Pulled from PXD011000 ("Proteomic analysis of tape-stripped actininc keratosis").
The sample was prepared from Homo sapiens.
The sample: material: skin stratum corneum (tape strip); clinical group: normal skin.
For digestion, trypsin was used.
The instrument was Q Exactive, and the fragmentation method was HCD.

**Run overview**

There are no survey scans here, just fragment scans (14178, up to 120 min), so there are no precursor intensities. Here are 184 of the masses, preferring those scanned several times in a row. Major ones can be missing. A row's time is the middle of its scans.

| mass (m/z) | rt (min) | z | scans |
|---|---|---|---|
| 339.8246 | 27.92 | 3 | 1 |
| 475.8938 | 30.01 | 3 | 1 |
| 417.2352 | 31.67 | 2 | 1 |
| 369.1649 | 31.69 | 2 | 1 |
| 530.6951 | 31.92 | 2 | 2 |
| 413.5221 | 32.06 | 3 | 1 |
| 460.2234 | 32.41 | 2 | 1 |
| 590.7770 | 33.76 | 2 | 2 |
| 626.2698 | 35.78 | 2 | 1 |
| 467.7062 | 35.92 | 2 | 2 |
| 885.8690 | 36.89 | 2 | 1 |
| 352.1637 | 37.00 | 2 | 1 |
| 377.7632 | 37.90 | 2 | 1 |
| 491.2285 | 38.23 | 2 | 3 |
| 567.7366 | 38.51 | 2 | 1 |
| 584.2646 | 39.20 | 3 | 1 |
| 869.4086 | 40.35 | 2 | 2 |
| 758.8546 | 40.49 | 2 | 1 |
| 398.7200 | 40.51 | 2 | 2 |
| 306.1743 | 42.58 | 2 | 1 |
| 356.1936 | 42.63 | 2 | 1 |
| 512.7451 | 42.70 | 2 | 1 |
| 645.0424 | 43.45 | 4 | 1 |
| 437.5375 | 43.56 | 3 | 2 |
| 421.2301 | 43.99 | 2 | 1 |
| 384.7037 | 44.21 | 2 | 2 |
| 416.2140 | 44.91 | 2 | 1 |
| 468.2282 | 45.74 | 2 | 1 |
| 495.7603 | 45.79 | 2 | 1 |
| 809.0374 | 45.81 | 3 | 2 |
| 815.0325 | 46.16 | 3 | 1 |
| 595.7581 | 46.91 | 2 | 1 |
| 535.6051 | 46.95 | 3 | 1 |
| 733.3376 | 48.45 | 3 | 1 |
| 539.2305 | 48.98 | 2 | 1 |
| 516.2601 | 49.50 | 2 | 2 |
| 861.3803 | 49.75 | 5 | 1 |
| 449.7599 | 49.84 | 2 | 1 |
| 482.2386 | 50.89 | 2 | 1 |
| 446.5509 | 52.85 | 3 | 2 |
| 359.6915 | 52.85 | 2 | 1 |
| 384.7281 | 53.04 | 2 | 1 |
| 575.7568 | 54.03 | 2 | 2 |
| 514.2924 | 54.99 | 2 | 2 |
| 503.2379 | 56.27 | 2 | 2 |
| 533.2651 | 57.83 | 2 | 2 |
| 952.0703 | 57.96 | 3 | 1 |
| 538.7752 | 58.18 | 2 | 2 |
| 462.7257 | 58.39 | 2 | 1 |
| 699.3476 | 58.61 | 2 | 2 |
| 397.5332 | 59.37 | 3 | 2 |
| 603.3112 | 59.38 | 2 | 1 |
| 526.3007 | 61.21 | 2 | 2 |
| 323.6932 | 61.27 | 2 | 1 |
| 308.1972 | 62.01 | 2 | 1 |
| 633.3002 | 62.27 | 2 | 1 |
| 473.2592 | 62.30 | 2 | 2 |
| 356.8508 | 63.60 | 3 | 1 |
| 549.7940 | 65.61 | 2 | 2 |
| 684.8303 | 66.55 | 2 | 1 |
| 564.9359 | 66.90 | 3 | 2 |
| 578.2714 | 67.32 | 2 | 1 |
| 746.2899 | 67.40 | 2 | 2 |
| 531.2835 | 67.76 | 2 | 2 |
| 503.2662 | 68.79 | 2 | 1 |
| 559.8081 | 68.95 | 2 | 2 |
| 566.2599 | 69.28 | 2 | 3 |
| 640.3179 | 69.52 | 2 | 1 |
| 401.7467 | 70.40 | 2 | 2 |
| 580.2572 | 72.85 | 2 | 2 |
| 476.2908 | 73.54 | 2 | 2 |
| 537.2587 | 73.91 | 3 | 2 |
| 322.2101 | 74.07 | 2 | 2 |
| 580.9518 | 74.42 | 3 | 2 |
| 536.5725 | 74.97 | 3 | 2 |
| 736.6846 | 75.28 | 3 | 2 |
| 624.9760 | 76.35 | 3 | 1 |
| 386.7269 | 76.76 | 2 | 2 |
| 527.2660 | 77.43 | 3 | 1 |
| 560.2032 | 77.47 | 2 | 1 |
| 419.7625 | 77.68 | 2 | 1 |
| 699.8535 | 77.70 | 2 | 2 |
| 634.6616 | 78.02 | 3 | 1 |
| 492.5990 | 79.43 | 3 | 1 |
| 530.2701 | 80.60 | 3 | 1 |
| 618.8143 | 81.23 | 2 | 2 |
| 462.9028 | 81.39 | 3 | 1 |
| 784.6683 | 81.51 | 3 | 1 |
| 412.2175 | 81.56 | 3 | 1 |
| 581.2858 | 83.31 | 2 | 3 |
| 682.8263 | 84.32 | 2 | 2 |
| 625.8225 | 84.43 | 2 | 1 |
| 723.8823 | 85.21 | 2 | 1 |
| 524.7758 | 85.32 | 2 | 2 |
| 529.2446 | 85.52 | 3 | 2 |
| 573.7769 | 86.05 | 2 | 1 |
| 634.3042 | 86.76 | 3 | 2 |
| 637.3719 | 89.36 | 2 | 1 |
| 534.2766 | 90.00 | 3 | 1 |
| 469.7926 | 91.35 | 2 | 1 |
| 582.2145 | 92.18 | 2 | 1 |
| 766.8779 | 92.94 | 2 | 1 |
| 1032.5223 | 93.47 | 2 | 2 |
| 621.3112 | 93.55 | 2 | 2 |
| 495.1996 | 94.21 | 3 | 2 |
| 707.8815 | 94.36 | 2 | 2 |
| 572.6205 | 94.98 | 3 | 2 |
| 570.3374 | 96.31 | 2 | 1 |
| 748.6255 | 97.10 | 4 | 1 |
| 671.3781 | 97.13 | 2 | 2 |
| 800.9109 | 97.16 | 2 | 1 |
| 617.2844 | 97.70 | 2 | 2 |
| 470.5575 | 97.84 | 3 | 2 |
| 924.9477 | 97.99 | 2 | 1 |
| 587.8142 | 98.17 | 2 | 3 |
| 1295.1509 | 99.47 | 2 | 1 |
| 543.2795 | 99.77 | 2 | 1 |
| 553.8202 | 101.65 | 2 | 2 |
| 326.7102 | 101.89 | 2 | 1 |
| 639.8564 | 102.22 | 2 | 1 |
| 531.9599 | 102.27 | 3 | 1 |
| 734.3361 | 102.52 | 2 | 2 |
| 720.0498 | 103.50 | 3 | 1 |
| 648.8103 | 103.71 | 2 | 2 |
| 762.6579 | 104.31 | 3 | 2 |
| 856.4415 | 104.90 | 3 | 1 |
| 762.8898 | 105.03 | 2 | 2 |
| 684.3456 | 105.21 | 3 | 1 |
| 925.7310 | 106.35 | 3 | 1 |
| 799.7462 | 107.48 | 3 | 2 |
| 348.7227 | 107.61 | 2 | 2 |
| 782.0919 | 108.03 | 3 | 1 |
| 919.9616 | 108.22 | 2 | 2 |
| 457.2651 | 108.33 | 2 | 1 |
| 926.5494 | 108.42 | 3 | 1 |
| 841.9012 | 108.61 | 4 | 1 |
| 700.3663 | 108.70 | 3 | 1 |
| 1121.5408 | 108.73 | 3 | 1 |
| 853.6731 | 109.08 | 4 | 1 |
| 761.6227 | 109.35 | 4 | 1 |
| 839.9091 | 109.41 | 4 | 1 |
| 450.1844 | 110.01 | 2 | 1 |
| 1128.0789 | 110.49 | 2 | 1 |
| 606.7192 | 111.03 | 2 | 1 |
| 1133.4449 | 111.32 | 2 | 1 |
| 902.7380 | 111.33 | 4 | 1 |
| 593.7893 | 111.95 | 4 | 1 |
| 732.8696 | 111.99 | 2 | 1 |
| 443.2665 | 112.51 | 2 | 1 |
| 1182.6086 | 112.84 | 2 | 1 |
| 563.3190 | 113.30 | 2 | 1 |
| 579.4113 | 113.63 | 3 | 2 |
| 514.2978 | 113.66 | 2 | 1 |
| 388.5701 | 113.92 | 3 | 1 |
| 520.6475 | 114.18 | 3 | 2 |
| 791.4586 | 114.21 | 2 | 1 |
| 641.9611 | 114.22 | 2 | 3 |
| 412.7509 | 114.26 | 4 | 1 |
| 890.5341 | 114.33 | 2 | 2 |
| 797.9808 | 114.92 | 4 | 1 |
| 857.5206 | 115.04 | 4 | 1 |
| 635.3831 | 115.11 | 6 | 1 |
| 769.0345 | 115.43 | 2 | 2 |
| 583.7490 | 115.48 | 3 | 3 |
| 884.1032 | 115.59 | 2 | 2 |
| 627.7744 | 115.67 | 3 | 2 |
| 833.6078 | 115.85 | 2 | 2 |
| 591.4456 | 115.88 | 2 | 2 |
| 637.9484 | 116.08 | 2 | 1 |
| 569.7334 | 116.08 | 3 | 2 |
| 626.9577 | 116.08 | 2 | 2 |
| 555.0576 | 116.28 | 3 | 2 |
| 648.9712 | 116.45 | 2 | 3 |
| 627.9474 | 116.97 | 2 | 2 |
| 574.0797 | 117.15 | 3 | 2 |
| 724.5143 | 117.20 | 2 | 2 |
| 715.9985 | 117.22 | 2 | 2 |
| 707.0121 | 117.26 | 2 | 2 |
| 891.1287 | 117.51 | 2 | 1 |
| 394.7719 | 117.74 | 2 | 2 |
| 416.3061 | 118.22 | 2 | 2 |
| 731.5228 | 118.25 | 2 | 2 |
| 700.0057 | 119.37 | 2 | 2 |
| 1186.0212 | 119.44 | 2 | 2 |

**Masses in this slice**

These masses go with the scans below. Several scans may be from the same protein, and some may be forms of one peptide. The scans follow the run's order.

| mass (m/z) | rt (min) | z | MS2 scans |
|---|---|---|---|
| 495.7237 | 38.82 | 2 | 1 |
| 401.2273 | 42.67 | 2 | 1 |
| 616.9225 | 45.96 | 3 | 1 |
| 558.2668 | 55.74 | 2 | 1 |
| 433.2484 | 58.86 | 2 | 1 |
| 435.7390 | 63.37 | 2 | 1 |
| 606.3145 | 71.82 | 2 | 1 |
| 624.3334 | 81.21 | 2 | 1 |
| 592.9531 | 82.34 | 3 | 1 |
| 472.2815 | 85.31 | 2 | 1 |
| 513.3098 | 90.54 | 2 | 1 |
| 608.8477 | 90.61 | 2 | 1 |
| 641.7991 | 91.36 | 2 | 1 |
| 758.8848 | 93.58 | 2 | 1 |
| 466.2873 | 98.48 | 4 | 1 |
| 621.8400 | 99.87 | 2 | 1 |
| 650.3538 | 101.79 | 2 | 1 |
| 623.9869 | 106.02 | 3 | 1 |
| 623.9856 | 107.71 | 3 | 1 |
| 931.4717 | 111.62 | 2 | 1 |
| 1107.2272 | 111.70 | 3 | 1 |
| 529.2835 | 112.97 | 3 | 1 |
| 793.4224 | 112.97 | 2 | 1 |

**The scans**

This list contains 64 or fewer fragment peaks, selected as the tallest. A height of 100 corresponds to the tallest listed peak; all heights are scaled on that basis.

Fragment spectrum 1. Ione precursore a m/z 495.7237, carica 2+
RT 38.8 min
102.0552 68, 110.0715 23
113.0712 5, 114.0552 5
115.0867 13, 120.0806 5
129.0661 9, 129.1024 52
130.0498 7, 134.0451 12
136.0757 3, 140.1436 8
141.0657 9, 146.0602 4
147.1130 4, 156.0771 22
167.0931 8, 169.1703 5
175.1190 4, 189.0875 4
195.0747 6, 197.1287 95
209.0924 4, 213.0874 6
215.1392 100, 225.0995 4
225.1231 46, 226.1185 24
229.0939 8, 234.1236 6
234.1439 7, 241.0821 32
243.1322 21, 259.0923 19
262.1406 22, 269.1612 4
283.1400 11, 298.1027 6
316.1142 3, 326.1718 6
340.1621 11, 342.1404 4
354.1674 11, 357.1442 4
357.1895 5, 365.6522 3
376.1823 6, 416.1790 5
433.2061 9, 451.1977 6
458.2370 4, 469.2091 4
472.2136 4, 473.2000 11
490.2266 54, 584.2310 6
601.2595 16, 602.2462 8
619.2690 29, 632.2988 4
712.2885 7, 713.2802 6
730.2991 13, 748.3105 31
Ions assigned: y1 (134.0451); y2 (262.1406); y3 (376.1823); y4 (433.2061); y5 (490.2266); y6 (619.2690); y7 (748.3105); b2 (243.1322); y4-NH3 (416.1790); y5-H2O (472.2136); y5-NH3 (473.2000); y6-H2O (601.2595); y6-NH3 (602.2462); y7-H2O (730.2991); y7-H2O^2 (365.6522); b2-H2O (225.1231); b3-H2O (354.1674); b7-NH3 (712.2885); a1 (102.0552); a2 (215.1392); int(GGN) (229.0939); int(EE-H2O) (241.0821); int(EE) (259.0923); int(EEG-H2O) (298.1027); int(EEG) (316.1142); int(GGNK) (357.1895)
Interpretation: ELEEGGNKD
Chance of being right: 0.99

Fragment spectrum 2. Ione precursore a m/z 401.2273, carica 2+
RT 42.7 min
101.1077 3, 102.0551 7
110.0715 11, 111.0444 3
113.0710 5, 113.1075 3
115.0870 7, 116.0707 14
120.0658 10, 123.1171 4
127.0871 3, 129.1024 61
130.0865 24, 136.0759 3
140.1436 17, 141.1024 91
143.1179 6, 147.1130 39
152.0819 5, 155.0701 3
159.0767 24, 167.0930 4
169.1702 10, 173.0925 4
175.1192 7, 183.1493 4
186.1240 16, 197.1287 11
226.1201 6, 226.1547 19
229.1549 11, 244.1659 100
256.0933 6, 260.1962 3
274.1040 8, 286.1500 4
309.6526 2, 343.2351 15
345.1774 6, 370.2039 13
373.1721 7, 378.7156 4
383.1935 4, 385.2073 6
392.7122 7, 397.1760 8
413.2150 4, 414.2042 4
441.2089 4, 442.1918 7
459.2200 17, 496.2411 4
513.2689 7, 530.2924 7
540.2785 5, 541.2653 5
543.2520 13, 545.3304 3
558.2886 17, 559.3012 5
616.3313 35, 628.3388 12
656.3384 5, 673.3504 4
Ions assigned: y1 (147.1130); y2 (244.1659); y3 (343.2351); y6 (616.3313); b1 (186.1240); b4 (459.2200); b5 (558.2886); y1-H2O (129.1024); y1-NH3 (130.0865); y2-H2O (226.1547); b2-NH3 (226.1201); b4-H2O (441.2089); b4-NH3 (442.1918); b5-H2O (540.2785); b5-NH3 (541.2653); a5 (530.2924); precursor-NH3^2 (392.7122); int(GTD-H2O) (256.0933); int(GTD) (274.1040); int(GTDV) (373.1721); immonium K (101.1077)
Interpretation: (+57.02)-KGTDVPK
Chance of being right: 0.70

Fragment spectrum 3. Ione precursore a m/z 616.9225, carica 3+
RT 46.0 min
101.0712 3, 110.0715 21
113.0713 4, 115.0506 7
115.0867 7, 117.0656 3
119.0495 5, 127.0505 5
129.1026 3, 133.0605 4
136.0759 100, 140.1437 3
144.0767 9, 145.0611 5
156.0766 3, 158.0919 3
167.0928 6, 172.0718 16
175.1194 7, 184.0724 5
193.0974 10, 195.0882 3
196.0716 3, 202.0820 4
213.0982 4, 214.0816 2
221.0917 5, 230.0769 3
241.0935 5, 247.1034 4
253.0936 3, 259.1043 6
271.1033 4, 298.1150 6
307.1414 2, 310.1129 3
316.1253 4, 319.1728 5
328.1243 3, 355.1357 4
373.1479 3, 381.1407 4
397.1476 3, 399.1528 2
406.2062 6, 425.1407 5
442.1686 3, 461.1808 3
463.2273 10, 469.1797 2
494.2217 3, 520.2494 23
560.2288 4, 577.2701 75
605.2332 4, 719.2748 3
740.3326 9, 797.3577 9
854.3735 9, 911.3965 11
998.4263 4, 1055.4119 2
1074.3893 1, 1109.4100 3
Ions assigned: y1 (175.1194); y3 (319.1728); y4 (406.2062); y5 (463.2273); y6 (520.2494); y7 (577.2701); y8 (740.3326); y9 (797.3577); y10 (854.3735); y11 (911.3965); y12 (998.4263); b1 (115.0506); b2 (172.0718); b3 (259.1043); b4 (316.1253); b5 (373.1479); y1-NH3 (158.0919); b3-H2O (241.0935); b4-H2O (298.1150); b5-H2O (355.1357); b6-H2O (442.1686); b7-H2O (605.2332); b9-H2O (719.2748); a2 (144.0767); int(GS-CO) (117.0656); int(GS-H2O) (127.0505); int(GS) (145.0611); int(GSG-H2O) (184.0724); int(YG-CO) (193.0974); int(GSG) (202.0820); int(YG) (221.0917); immonium Y (136.0759)
Interpretation: (+57.02)-GGSGGSYGGGGSGGGYGGGSGSR
Chance of being right: 0.85

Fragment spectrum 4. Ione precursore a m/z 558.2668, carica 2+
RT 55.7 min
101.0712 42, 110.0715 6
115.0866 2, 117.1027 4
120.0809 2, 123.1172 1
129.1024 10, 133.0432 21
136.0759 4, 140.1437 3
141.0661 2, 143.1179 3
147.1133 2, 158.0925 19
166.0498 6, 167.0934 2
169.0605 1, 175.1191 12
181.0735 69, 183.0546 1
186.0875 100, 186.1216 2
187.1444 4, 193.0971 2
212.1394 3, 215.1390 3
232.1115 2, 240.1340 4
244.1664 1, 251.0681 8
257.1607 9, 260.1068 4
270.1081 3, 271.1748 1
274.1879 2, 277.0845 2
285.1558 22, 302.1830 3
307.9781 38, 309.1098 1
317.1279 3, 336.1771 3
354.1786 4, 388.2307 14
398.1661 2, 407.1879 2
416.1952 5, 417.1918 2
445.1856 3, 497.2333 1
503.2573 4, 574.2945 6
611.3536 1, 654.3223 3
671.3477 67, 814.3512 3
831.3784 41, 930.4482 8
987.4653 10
Ions assigned: y1 (175.1191); y2 (274.1879); y3 (388.2307); y4 (503.2573); y5 (574.2945); y6 (671.3477); y6^2 (336.1771); y7 (831.3784); y7^2 (416.1952); y8 (930.4482); y9 (987.4653); b2 (186.0875); b3 (285.1558); b4 (445.1856); y6-NH3 (654.3223); y7-NH3 (814.3512); y7-H2O^2 (407.1879); a1 (101.0712); a2 (158.0925); a3 (257.1607); a4 (417.1918); int(VC(+57.02)-CO) (232.1115); int(VC(+57.02)) (260.1068); int(GVC(+57.02)) (317.1279); int(PADN) (398.1661); int(PADNV) (497.2333); immonium C(cam) (133.0432)
Interpretation: (+57.02)-AGVC(+57.02)PADNVR
Chance of being right: 0.85

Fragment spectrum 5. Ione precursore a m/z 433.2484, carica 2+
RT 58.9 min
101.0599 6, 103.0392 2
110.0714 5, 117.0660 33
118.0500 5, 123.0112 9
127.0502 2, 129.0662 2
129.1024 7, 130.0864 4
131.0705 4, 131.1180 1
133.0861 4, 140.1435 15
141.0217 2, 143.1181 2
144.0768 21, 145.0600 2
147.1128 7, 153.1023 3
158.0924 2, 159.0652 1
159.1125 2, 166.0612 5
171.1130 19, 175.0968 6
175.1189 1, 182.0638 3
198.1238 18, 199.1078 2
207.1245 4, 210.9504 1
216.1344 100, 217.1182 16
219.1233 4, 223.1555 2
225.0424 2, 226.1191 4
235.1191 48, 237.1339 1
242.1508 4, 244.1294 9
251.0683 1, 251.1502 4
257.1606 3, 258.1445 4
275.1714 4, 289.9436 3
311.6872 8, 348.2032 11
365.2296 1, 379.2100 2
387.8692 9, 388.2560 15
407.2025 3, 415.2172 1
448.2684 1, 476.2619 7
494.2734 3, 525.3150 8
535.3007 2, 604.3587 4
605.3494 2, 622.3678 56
Ions assigned: y1 (147.1128); y2 (275.1714); y3 (388.2560); y4 (525.3150); y5 (622.3678); y5^2 (311.6872); b1 (145.0600); b2 (244.1294); y1-H2O (129.1024); y1-NH3 (130.0864); y2-H2O (257.1606); y2-NH3 (258.1445); b2-H2O (226.1191); a1 (117.0660); a2 (216.1344); int(PH-CO) (207.1245); int(HL-CO) (223.1555); int(PH) (235.1191); int(LQ) (242.1508); int(HL) (251.1502); int(PHL) (348.2032); int(HLQ) (379.2100); int(PHLQ) (476.2619); immonium H (110.0714)
Interpretation: (+57.02)-SVPHLQK
Chance of being right: 0.85

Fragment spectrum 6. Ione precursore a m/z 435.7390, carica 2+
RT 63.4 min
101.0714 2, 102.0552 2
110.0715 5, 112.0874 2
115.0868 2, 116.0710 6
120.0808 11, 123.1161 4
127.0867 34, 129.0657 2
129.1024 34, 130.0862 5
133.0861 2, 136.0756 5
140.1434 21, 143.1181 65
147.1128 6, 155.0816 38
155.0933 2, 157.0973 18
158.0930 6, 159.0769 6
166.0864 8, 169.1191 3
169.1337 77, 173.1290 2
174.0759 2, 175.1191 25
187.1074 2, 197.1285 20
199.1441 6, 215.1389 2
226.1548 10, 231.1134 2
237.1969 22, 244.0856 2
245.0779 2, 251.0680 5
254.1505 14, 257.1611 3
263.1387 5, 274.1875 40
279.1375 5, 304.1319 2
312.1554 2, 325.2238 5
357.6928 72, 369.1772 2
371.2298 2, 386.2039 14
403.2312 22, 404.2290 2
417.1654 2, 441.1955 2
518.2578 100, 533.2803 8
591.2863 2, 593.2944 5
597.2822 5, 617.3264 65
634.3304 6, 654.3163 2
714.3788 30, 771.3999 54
Ions assigned: y1 (175.1191); y2 (274.1875); y3 (403.2312); y4 (518.2578); y5 (617.3264); y6 (714.3788); y6^2 (357.6928); y7 (771.3999); y7^2 (386.2039); b2 (157.0973); b3 (254.1505); y1-NH3 (158.0930); y2-NH3 (257.1611); a2 (129.1024); a3 (226.1548); int(GP-CO) (127.0867); int(GP) (155.0816); int(PV-CO) (169.1337); int(PV) (197.1285); int(DE) (245.0779); int(PVD) (312.1554); int(GPVD) (369.1772); int(PVDE) (441.1955); immonium E (102.0552); immonium R-NH3 (112.0874)
Interpretation: VGPVDEVR
Chance of being right: 0.99

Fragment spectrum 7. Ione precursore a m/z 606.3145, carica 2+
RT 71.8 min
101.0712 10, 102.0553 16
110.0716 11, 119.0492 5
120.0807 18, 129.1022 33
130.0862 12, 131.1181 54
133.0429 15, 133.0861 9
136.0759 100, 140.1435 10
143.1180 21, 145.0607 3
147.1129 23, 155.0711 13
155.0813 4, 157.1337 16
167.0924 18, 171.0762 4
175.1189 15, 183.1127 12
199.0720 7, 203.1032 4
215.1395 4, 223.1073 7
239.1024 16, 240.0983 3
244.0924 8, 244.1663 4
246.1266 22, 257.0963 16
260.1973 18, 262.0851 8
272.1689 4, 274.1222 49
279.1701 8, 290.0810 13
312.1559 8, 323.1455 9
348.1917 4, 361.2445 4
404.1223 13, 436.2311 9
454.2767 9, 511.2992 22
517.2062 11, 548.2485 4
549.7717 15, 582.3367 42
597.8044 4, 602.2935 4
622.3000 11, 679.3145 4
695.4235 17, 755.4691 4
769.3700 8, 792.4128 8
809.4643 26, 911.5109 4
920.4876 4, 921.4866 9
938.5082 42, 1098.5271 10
Ions assigned: y1 (147.1129); y2 (260.1973); y3 (454.2767); y4 (511.2992); y5 (582.3367); y6 (695.4235); y7 (809.4643); y8 (938.5082); y9 (1098.5271); y9^2 (549.7717); b2 (274.1222); b4 (517.2062); y1-H2O (129.1022); y1-NH3 (130.0862); y8-H2O (920.4876); y8-NH3 (921.4866); a2 (246.1266); precursor-NH3^2 (597.8044); int(AGH(+57.02)) (323.1455); int(C(+57.02)EN) (404.1223); int(IAGH(+57.02)) (436.2311); immonium E (102.0553); immonium H (110.0716); immonium C(cam) (133.0429)
Interpretation: LC(+57.02)ENIAGH(+57.02)LK
Chance of being right: 0.90

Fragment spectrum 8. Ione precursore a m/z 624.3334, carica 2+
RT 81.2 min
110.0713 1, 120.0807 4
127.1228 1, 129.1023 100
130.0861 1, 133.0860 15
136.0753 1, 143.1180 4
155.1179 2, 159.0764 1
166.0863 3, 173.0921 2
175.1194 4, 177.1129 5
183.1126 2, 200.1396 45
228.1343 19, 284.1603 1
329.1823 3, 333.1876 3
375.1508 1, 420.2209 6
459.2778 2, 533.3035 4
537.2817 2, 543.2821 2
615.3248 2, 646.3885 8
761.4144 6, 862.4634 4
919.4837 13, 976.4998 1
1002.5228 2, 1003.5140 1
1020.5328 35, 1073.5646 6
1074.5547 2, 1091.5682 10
Ions assigned: y1 (175.1194); y3 (333.1876); y4 (420.2209); y5 (533.3035); y6 (646.3885); y7 (761.4144); y8 (862.4634); y9 (919.4837); y10 (1020.5328); y11 (1091.5682); b2 (228.1343); b3 (329.1823); y10-H2O (1002.5228); y10-NH3 (1003.5140); y11-H2O^2 (537.2817); a1 (129.1023); a2 (200.1396); precursor-H2O^2 (615.3248); int(TG) (159.0764); int(AT) (173.0921); int(TGTD) (375.1508)
Interpretation: (+57.02)-VATGTDLLSGTR
Chance of being right: 0.75

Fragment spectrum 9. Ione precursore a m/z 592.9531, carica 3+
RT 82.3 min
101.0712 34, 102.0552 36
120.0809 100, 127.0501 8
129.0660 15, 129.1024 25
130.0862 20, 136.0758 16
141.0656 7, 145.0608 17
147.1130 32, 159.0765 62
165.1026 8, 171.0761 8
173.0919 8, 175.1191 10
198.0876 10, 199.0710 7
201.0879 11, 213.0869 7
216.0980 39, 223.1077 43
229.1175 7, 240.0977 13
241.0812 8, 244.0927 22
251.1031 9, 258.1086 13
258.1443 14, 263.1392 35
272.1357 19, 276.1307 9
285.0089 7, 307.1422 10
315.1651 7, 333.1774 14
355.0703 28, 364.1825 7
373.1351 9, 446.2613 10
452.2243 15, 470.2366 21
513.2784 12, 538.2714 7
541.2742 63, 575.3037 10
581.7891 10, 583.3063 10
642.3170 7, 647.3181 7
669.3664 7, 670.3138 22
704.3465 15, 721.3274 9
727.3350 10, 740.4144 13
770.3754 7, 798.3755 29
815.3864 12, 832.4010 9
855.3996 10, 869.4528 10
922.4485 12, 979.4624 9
Ions assigned: y1 (147.1130); y2 (333.1774); y3 (446.2613); y4 (575.3037); y5 (704.3465); y6 (832.4010); b2 (272.1357); b4 (470.2366); b5 (541.2742); b6 (670.3138); b7 (798.3755); y1-H2O (129.1024); y1-NH3 (130.0862); y2-H2O (315.1651); y6-NH3 (815.3864); b4-H2O (452.2243); a5 (513.2784); a6 (642.3170); a7 (770.3754); immonium Q (101.0712); immonium E (102.0552); immonium F (120.0809)
Interpretation: RDPTAEQFQEELE(+57.02)K
Chance of being right: 0.75

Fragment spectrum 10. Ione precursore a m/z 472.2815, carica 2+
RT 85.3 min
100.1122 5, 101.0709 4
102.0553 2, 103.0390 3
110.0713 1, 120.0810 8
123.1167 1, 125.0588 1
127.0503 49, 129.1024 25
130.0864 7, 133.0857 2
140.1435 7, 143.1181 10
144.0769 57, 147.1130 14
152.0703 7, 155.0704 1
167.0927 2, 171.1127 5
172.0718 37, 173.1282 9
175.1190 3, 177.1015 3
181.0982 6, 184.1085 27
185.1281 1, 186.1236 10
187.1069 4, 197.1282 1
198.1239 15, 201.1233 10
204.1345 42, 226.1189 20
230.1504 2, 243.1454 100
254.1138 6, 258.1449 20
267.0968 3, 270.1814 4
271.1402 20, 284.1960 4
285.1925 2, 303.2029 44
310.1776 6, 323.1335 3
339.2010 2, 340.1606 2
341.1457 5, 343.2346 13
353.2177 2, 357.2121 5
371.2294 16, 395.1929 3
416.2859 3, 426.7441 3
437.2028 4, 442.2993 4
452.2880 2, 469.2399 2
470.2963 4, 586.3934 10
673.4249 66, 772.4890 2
Ions assigned: y1 (147.1130); y2 (204.1345); y3 (303.2029); y4 (416.2859); y6 (586.3934); y7 (673.4249); y8 (772.4890); b1 (172.0718); b2 (271.1402); y1-H2O (129.1024); y1-NH3 (130.0864); y2-H2O (186.1236); y2-NH3 (187.1069); y3-H2O (285.1925); b2-NH3 (254.1138); b3-H2O (340.1606); b3-NH3 (341.1457); a1 (144.0769); a2 (243.1454); int(IG-CO) (143.1181); int(IG) (171.1127); int(SI-CO) (173.1282); int(SI) (201.1233); int(SIG) (258.1449); int(GIV) (270.1814); int(IGI) (284.1960); int(VSIG) (357.2121); int(SIGI) (371.2294)
Interpretation: (+57.02)-NVSIGIVGK
Chance of being right: 0.90

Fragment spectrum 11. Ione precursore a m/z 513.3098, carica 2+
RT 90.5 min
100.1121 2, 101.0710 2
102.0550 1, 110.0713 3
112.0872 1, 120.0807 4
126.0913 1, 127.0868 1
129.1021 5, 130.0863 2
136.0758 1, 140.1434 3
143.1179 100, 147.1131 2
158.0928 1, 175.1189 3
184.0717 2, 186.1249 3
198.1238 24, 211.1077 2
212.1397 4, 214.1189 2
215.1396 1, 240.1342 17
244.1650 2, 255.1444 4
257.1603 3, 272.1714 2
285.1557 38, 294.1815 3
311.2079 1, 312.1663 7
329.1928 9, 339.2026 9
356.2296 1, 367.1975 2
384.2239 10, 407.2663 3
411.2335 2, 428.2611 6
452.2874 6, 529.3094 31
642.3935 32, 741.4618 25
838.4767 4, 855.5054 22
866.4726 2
Ions assigned: y1 (175.1189); y2 (272.1714); y3 (329.1928); y4 (428.2611); y5 (529.3094); y6 (642.3935); y7 (741.4618); y8 (855.5054); b2 (285.1557); b3 (384.2239); y1-NH3 (158.0928); y2-NH3 (255.1444); y3-NH3 (312.1663); y4-NH3 (411.2335); y8-NH3 (838.4767); b3-NH3 (367.1975); a1 (143.1179); a2 (257.1603); a3 (356.2296); int(NV-CO) (186.1249); int(NV) (214.1189); int(IT) (215.1396); immonium R-NH3 (112.0872)
Interpretation: (+57.02)-LNVITVGPR
Chance of being right: 0.85

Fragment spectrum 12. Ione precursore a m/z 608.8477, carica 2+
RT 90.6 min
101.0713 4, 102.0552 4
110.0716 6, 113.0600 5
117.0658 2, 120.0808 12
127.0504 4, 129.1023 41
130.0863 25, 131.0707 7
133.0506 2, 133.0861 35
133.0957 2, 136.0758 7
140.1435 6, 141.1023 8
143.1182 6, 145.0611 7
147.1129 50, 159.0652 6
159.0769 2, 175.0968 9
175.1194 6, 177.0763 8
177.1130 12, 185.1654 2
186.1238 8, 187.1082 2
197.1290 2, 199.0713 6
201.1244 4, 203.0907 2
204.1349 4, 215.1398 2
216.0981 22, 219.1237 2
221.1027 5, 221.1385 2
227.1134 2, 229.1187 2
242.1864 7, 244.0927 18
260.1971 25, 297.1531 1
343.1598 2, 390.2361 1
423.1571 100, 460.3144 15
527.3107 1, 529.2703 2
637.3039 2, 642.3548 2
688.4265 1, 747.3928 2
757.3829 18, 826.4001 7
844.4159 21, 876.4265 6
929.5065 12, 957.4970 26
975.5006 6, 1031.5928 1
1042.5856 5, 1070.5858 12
Ions assigned: y1 (147.1129); y2 (260.1971); y4 (460.3144); y6 (688.4265); b4 (529.2703); b5 (642.3548); b6 (757.3829); b7 (844.4159); b8 (957.4970); b9 (1070.5858); y1-H2O (129.1023); y1-NH3 (130.0863); y2-H2O (242.1864); b2-NH3 (227.1134); b7-H2O (826.4001); a8 (929.5065); a9 (1042.5856)
Interpretation: SRE(+57.02)VIDSIIK
Chance of being right: 0.45
Also possible: (+57.02)-SREVIDSIIK (prob. 0.25)

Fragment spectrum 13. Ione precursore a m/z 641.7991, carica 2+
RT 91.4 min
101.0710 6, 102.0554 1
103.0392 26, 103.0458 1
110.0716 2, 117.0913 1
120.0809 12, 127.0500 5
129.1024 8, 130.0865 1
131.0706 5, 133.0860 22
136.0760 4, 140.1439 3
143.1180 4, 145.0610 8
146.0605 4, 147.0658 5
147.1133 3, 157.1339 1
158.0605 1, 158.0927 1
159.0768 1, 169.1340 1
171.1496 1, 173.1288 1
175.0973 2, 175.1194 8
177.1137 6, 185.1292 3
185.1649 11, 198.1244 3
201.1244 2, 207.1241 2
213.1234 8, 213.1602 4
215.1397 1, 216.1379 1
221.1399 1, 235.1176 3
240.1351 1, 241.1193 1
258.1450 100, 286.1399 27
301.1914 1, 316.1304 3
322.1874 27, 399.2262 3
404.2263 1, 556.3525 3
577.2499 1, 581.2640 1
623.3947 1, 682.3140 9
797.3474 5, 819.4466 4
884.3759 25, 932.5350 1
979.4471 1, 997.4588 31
Ions assigned: y1 (175.1194); y2 (322.1874); y5 (581.2640); y6 (682.3140); y7 (797.3474); y8 (884.3759); y9 (997.4588); b2 (286.1399); b3 (399.2262); y1-NH3 (158.0927); y9-H2O (979.4471); a1 (145.0610); a2 (258.1450); int(IS-CO) (173.1288); int(IS) (201.1244); immonium F (120.0809)
Interpretation: (+57.02)-DIISDTSGDFR
Chance of being right: 0.60
Also possible: D(+57.02)IISDTSGDFR (prob. 0.05)

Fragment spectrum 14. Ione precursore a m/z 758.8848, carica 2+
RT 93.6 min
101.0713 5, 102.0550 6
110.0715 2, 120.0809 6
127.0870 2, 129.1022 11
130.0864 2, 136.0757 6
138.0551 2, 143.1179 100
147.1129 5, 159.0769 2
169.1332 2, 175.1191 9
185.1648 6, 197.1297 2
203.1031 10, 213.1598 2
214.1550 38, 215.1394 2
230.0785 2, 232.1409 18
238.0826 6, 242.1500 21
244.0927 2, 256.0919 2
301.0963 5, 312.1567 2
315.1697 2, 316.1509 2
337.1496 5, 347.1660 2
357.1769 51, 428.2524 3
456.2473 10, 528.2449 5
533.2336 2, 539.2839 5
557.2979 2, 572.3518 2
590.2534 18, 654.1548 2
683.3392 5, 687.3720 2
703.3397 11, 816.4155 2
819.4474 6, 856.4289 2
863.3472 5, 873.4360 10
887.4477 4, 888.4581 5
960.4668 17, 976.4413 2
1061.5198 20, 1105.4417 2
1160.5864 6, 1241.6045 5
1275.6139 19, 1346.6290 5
Ions assigned: y1 (175.1191); y2 (232.1409); y3 (347.1660); y5 (533.2336); y6 (590.2534); y7 (703.3397); y8 (816.4155); y9 (873.4360); y10 (960.4668); y11 (1061.5198); y12 (1160.5864); y13 (1275.6139); y14 (1346.6290); b2 (242.1500); b3 (357.1769); b4 (456.2473); b5 (557.2979); y9-NH3 (856.4289); b5-H2O (539.2839); b7-H2O (683.3392); a1 (143.1179); a2 (214.1550); a4 (428.2524); int(GGE) (244.0927); int(DVT) (316.1509); immonium E (102.0550)
Interpretation: (+57.02)-IADVTSGLIGGEDGR
Chance of being right: 0.85

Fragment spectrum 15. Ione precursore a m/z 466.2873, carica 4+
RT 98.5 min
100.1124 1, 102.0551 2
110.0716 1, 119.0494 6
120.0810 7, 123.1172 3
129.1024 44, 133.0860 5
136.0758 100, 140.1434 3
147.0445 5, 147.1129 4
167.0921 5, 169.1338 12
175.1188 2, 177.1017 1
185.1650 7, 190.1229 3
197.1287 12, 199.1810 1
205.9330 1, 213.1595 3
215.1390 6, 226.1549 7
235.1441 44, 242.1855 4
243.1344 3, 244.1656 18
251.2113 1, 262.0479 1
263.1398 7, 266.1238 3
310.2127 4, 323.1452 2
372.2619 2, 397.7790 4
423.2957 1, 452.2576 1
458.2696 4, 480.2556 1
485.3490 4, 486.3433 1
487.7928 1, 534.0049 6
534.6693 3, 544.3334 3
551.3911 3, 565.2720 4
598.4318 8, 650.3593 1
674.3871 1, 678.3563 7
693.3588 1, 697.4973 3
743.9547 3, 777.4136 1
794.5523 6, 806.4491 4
Ions assigned: y1 (147.1129); y2 (244.1656); y3 (372.2619); y4 (485.3490); y5 (598.4318); y6 (697.4973); y7 (794.5523); y7^2 (397.7790); y13^2 (743.9547); y14^3 (534.0049); b2 (263.1398); y1-H2O (129.1024); y2-H2O (226.1549); a2 (235.1441); int(PV-CO) (169.1338); int(VL-CO) (185.1650); int(PV) (197.1287); int(VL) (213.1595); int(LE-CO) (215.1390); int(LK) (242.1855); int(LE) (243.1344); int(AH(+57.02)) (266.1238); int(PVI) (310.2127); int(AH(+57.02)G) (323.1452); int(PVIL) (423.2957); int(PVILK) (551.3911); immonium E (102.0551); immonium H (110.0716); immonium Y (136.0758)
Interpretation: YVLEAH(+57.02)GLKPVILKPK
Chance of being right: 0.50
Also possible: YVLE(+57.02)AHGLKPVILKPK (prob. 0.15)

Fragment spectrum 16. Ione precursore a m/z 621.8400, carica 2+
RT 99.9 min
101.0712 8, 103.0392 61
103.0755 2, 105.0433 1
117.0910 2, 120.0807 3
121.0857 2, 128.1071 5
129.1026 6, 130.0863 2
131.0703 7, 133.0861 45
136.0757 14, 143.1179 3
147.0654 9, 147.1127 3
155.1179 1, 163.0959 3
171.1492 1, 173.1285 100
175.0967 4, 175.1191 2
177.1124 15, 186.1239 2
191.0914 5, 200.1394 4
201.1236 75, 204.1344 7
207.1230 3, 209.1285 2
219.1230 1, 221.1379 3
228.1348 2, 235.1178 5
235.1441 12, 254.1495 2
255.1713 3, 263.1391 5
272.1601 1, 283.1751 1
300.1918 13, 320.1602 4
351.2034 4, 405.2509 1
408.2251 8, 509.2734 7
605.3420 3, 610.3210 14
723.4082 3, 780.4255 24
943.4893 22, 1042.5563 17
Ions assigned: y1 (147.1127); y2 (204.1344); y3 (351.2034); y4 (408.2251); y5 (509.2734); y6 (610.3210); y7 (723.4082); y8 (780.4255); y9 (943.4893); y10 (1042.5563); b2 (201.1236); b3 (300.1918); y1-H2O (129.1026); y1-NH3 (130.0863); y2-H2O (186.1239); a2 (173.1285); int(VY-CO) (235.1441); int(GIT-H2O) (254.1495); int(VY) (263.1391); int(GIT) (272.1601); int(VYG) (320.1602); immonium F (120.0807); immonium Y (136.0757)
Interpretation: TVVYGITTGFGK
Chance of being right: 0.99

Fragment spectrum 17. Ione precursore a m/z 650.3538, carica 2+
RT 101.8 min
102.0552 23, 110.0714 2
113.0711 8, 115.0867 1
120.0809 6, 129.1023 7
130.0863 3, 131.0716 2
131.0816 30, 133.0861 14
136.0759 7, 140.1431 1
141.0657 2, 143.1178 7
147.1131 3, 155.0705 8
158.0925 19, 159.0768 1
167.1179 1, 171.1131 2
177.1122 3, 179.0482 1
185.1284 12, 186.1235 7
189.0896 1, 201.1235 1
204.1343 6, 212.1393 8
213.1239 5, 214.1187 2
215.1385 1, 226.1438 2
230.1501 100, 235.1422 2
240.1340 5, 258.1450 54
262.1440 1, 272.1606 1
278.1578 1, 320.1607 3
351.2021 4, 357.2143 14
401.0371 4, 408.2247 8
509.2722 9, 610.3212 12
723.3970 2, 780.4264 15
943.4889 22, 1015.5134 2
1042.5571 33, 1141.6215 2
Against scan 16, this peptide measures about 57.03 Da heavier. The peaks in common include scan 16's y3, y4, y5, y6, y7, y8, y9 and y10. Moved by the same mass: scan 16's b2 to 258.1450, b3 to 357.2143.
Ions assigned: y1 (147.1131); y2 (204.1343); y3 (351.2021); y4 (408.2247); y5 (509.2722); y6 (610.3212); y7 (723.3970); y8 (780.4264); y9 (943.4889); y10 (1042.5571); y11 (1141.6215); b1 (159.0768); b2 (258.1450); b3 (357.2143); y1-H2O (129.1023); y1-NH3 (130.0863); y2-H2O (186.1235); b2-H2O (240.1340); a1 (131.0816); a2 (230.1501); int(GI-CO) (143.1178); int(GI) (171.1131); int(IT) (215.1385); int(GIT) (272.1606); int(VYG) (320.1607); immonium F (120.0809); immonium Y (136.0759)
Interpretation: (+57.02)-TVVYGITTGFGK
Chance of being right: 0.85

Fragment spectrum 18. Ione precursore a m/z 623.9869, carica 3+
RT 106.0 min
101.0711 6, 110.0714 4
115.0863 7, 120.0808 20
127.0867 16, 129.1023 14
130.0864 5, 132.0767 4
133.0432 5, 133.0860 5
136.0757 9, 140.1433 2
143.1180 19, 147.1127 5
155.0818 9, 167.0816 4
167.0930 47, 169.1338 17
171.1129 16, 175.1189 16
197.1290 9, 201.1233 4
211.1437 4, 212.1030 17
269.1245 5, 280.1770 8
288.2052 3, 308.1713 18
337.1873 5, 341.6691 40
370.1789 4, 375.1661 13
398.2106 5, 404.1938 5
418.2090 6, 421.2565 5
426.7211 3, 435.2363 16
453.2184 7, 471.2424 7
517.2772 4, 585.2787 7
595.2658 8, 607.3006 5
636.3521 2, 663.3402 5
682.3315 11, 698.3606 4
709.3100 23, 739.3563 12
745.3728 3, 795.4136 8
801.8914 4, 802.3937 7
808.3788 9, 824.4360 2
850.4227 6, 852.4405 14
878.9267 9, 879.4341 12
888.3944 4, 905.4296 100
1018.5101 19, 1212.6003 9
Ions assigned: y1 (175.1189); y3 (435.2363); y4 (595.2658); y5 (709.3100); y6 (808.3788); y7 (905.4296); y7^2 (453.2184); y8 (1018.5101); y9 (1212.6003); y10^2 (663.3402); y12^2 (801.8914); y13^2 (850.4227); y14^2 (878.9267); b2 (171.1129); b7 (852.4405); b7^2 (426.7211); y3-NH3 (418.2090); y7-NH3 (888.3944); a2 (143.1180); a7 (824.4360); int(GP-CO) (127.0867); int(GP) (155.0818); int(PV-CO) (169.1338); int(PV) (197.1290); int(IP) (211.1437); int(PN) (212.1030); int(GPN) (269.1245); int(LH(+57.02)-CO) (280.1770); int(LH(+57.02)) (308.1713); int(PNY) (375.1661); int(LH(+57.02)I) (421.2565); int(NYLH(+57.02)) (585.2787); int(PNYLH(+57.02)) (682.3315); int(PNYLH(+57.02)I) (795.4136); immonium H (110.0714); immonium C(cam) (133.0432); immonium Y (136.0757); y12^2 isotope (802.3937); y14^2 isotope (879.4341)
Interpretation: LGPNYLH(+57.02)IPVNC(+57.02)PYR
Chance of being right: 0.90

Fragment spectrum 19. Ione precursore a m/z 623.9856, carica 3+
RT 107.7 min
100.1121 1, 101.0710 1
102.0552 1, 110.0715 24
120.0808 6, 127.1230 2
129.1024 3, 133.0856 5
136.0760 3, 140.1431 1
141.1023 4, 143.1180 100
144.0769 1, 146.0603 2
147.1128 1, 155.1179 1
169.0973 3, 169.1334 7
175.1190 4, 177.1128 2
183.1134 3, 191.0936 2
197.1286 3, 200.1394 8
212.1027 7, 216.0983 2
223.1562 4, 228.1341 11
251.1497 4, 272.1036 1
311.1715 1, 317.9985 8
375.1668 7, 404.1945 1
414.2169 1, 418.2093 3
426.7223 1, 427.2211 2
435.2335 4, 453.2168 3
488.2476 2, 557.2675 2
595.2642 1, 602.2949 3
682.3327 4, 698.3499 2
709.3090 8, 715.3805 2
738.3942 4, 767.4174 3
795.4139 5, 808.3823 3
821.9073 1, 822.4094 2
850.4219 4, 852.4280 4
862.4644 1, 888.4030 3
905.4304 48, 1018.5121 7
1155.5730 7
The same precursor as scan 18, but 2 min later. A modification may sit on another residue here, which would move the fragments between the two sites. Recurring here: that scan's y1, y3, y4, y5, y6, y7, y7^2 and y8.
Ions assigned: y1 (175.1190); y3 (435.2335); y4 (595.2642); y5 (709.3090); y6 (808.3823); y7 (905.4304); y7^2 (453.2168); y8 (1018.5121); y9 (1155.5730); y13^2 (821.9073); y14^2 (850.4219); b2 (228.1341); b5 (602.2949); b6 (715.3805); b7 (852.4280); b7^2 (426.7223); y3-NH3 (418.2093); y7-NH3 (888.4030); b6-NH3 (698.3499); a1 (143.1180); a2 (200.1394); int(PV-CO) (169.1334); int(PV) (197.1286); int(PN) (212.1027); int(LH-CO) (223.1562); int(LH) (251.1497); int(PVN) (311.1715); int(PNY) (375.1668); int(YLH) (414.2169); int(PNYL) (488.2476); int(PNYLHI) (738.3942); immonium H (110.0715); immonium Y (136.0760); y13^2 isotope (822.4094)
Interpretation: (+57.02)-LGPNYLHIPVNC(+57.02)PYR
Chance of being right: 0.85

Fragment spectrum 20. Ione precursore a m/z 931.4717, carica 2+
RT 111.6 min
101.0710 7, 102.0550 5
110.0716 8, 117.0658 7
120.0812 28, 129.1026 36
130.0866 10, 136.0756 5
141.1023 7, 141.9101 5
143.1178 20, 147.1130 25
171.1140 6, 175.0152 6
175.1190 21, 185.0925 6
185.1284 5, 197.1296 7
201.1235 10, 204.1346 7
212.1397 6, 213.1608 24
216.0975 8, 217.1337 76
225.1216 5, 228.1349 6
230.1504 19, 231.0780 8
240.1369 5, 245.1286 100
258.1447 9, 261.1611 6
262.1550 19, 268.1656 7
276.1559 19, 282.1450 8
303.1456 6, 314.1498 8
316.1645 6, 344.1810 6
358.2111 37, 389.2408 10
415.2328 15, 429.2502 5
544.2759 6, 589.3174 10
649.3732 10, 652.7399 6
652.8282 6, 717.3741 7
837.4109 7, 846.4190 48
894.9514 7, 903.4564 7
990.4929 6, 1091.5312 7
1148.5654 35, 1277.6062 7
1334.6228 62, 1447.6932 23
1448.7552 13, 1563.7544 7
Ions assigned: y1 (147.1130); y2 (276.1559); y3 (389.2408); y5 (589.3174); y6 (717.3741); y8 (990.4929); y9 (1091.5312); y10 (1148.5654); y11 (1277.6062); y12 (1334.6228); y13 (1447.6932); y15^2 (846.4190); b2 (171.1140); b3 (268.1656); b4 (415.2328); y1-H2O (129.1026); y1-NH3 (130.0866); y2-H2O (258.1447); y15-H2O^2 (837.4109); a2 (143.1178); int(APF) (316.1645); int(PFL) (358.2111); int(APFL) (429.2502); int(PFLGE) (544.2759); immonium Q (101.0710); immonium E (102.0550); immonium F (120.0812)
Interpretation: VAPFLGEGTC(+57.02)LQAELEK
Chance of being right: 0.99

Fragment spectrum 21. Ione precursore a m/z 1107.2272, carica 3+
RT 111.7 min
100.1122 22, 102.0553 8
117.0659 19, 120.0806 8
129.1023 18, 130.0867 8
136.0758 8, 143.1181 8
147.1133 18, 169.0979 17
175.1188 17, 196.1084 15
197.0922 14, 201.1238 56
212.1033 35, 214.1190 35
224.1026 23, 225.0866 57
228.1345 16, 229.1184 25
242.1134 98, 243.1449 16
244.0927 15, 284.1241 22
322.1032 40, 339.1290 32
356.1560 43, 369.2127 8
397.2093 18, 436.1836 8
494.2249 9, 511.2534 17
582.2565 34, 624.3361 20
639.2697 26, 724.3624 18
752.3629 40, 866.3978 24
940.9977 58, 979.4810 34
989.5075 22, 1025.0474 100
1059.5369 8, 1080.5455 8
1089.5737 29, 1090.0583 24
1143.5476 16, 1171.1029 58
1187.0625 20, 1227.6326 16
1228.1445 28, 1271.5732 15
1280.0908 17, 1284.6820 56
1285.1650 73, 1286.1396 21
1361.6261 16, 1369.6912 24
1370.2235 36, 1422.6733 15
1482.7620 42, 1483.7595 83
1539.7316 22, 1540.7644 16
Ions assigned: y1 (175.1188); y17^2 (940.9977); y19^2 (1025.0474); y20^2 (1089.5737); y21^2 (1171.1029); y22^2 (1227.6326); y23^2 (1284.6820); y25^2 (1369.6912); y27^2 (1482.7620); b2 (242.1134); b3 (356.1560); b5 (582.2565); b6 (639.2697); b7 (752.3629); b8 (866.3978); b9 (979.4810); b11 (1271.5732); y20-H2O^2 (1080.5455); b2-H2O (224.1026); b3-NH3 (339.1290); b4-NH3 (436.1836); b13-NH3 (1422.6733); a1 (117.0659); a2 (214.1190); a7 (724.3624); int(PA) (169.0979); int(PN) (212.1033); int(IN) (228.1345); int(PEG) (284.1241); int(PEGI) (397.2093); int(PEGIN) (511.2534); int(PEGINI) (624.3361); immonium E (102.0553); immonium F (120.0806); immonium Y (136.0758); y22^2 isotope (1228.1445)
Interpretation: (+57.02)-SPNPEGINIYEPAPPTGPTQRPLETLGNFR
Chance of being right: 0.40

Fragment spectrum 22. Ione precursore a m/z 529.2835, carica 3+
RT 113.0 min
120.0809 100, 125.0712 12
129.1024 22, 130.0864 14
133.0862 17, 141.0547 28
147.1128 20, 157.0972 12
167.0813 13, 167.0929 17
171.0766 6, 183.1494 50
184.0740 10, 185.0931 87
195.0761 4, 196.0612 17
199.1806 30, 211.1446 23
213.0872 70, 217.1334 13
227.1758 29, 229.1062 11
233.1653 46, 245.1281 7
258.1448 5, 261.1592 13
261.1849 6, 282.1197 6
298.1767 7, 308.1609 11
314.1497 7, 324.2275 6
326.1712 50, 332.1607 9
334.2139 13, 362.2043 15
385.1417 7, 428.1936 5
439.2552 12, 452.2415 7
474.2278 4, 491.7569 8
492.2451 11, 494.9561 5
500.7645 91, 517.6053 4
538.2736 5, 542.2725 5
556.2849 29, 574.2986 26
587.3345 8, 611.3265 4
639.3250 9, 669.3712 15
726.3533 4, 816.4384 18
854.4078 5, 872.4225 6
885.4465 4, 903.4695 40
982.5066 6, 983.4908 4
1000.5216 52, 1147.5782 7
Ions assigned: y1 (147.1128); y3 (362.2043); y4 (556.2849); y5 (669.3712); y6 (816.4384); y7 (903.4695); y7^2 (452.2415); y8 (1000.5216); y8^2 (500.7645); y9^2 (574.2986); b2 (213.0872); b3 (326.1712); b4 (439.2552); y1-H2O (129.1024); y1-NH3 (130.0864); y2-NH3 (258.1448); y4-H2O (538.2736); y8-H2O (982.5066); y8-NH3 (983.4908); y8-H2O^2 (491.7569); b2-H2O (195.0761); b3-H2O (308.1609); a2 (185.0931); a3 (298.1767); int(PI-CO) (183.1494); int(IL-CO) (199.1806); int(PI) (211.1446); int(FP-CO) (217.1334); int(IL) (227.1758); int(LF-CO) (233.1653); int(FP) (245.1281); int(LF) (261.1592); int(H(+57.02)S) (282.1197); int(FPS-H2O) (314.1497); int(PIL) (324.2275); int(FPS) (332.1607); int(SFIH(+57.02)) (542.2725); int(PSFIH(+57.02)) (639.3250); int(PSFIH(+57.02)S) (726.3533); immonium F (120.0809)
Interpretation: DPILFPSFIH(+57.02)SQK
Chance of being right: 0.90

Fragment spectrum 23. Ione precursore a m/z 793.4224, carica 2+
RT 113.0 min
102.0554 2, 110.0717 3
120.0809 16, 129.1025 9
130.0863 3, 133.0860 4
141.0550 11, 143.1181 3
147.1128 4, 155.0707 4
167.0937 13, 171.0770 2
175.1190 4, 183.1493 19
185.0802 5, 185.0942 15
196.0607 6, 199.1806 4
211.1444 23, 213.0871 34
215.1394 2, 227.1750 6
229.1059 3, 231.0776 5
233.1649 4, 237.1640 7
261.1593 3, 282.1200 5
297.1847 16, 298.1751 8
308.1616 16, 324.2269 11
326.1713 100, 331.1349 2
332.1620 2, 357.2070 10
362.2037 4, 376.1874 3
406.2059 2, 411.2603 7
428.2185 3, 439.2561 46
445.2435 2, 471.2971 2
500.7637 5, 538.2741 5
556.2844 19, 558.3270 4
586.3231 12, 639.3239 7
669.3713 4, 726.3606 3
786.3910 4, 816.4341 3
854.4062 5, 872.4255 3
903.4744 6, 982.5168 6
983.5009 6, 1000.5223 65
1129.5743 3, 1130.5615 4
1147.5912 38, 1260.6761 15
Same neutral mass as scan 22, in a different charge state and at about the same time. The peaks in common include that scan's y1, y3, y4, y5, y6, y7, y8 and y8^2.
Ions assigned: y1 (147.1128); y3 (362.2037); y4 (556.2844); y5 (669.3713); y6 (816.4341); y7 (903.4744); y8 (1000.5223); y8^2 (500.7637); y9 (1147.5912); y10 (1260.6761); b2 (213.0871); b3 (326.1713); b4 (439.2561); b5 (586.3231); y1-H2O (129.1025); y1-NH3 (130.0863); y4-H2O (538.2741); y8-H2O (982.5168); y8-NH3 (983.5009); y9-H2O (1129.5743); y9-NH3 (1130.5615); b3-H2O (308.1616); a2 (185.0942); a3 (298.1751); a4 (411.2603); a5 (558.3270); int(PI-CO) (183.1493); int(IL-CO) (199.1806); int(PI) (211.1444); int(IL) (227.1750); int(LF-CO) (233.1649); int(LF) (261.1593); int(H(+57.02)S) (282.1200); int(PIL) (324.2269); int(FPS) (332.1620); int(LFPS) (445.2435); int(PILF) (471.2971); int(PSFIH(+57.02)) (639.3239); int(PSFIH(+57.02)S) (726.3606); immonium H (110.0717); immonium F (120.0809)
Interpretation: DPILFPSFIH(+57.02)SQK
Chance of being right: 0.90

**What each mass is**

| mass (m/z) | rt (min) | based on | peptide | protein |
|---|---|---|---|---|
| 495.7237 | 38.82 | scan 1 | ELEEGGNKD | WFDC12 |
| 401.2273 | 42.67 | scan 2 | (+57.02)-KGTDVPK (uncertain) | ANXA2 (or a close relative), if the peptide is right |
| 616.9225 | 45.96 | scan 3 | (+57.02)-GGSGGSYGGGGSGGGYGGGSGSR | KRT9 (or a close relative) |
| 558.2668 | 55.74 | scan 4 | (+57.02)-AGVC(+57.02)PADNVR | WFDC12 |
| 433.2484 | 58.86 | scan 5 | (+57.02)-SVPHLQK | ANXA2 (or a close relative) |
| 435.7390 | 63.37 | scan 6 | VGPVDEVR | CTSD |
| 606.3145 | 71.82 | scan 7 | LC(+57.02)ENIAGH(+57.02)LK | CAT |
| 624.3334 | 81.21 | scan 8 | (+57.02)-VATGTDLLSGTR (uncertain) | ALOX12B, if the peptide is right |
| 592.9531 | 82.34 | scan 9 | RDPTAEQFQEELE(+57.02)K (uncertain) | CASP14, if the peptide is right |
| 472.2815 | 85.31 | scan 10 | (+57.02)-NVSIGIVGK | PSMA1 |
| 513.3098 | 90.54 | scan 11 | (+57.02)-LNVITVGPR | CAT |
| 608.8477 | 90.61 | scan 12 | SRE(+57.02)VIDSIIK (only a guess) | HAL, if the peptide is right |
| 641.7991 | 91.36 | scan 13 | (+57.02)-DIISDTSGDFR (uncertain) | ANXA2 (or a close relative), if the peptide is right |
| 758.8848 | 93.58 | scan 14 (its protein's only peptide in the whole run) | (+57.02)-IADVTSGLIGGEDGR | GPLD1 (rests on one peptide) |
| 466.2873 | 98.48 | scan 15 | YVLEAH(+57.02)GLKPVILKPK (uncertain) | HAL, if the peptide is right |
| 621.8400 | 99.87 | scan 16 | TVVYGITTGFGK | HAL |
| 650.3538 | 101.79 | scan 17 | (+57.02)-TVVYGITTGFGK | HAL |
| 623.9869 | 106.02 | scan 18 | LGPNYLH(+57.02)IPVNC(+57.02)PYR | CAT |
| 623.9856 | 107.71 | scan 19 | (+57.02)-LGPNYLHIPVNC(+57.02)PYR | CAT |
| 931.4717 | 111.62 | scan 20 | VAPFLGEGTC(+57.02)LQAELEK | ALOX12B |
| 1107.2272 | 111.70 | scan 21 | (+57.02)-SPNPEGINIYEPAPPTGPTQRPLETLGNFR (only a guess) | NCCRP1, if the peptide is right |
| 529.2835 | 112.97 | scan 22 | DPILFPSFIH(+57.02)SQK | CAT |
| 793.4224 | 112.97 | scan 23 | DPILFPSFIH(+57.02)SQK | CAT |

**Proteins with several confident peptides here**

- Scans 1 and 4: 2 peptides of WAP four-disulfide core domain protein 12 (WFDC12, Q8WWY7). These scans cover residues 31-40 and 76-84 of its 111 residues.
- Scans 7, 11, 18, 19, 22 and 23: 4 peptides of Catalase (CAT, P04040). These scans cover residues 39-47, 157-169, 366-380 and 459-468 of its 527 residues.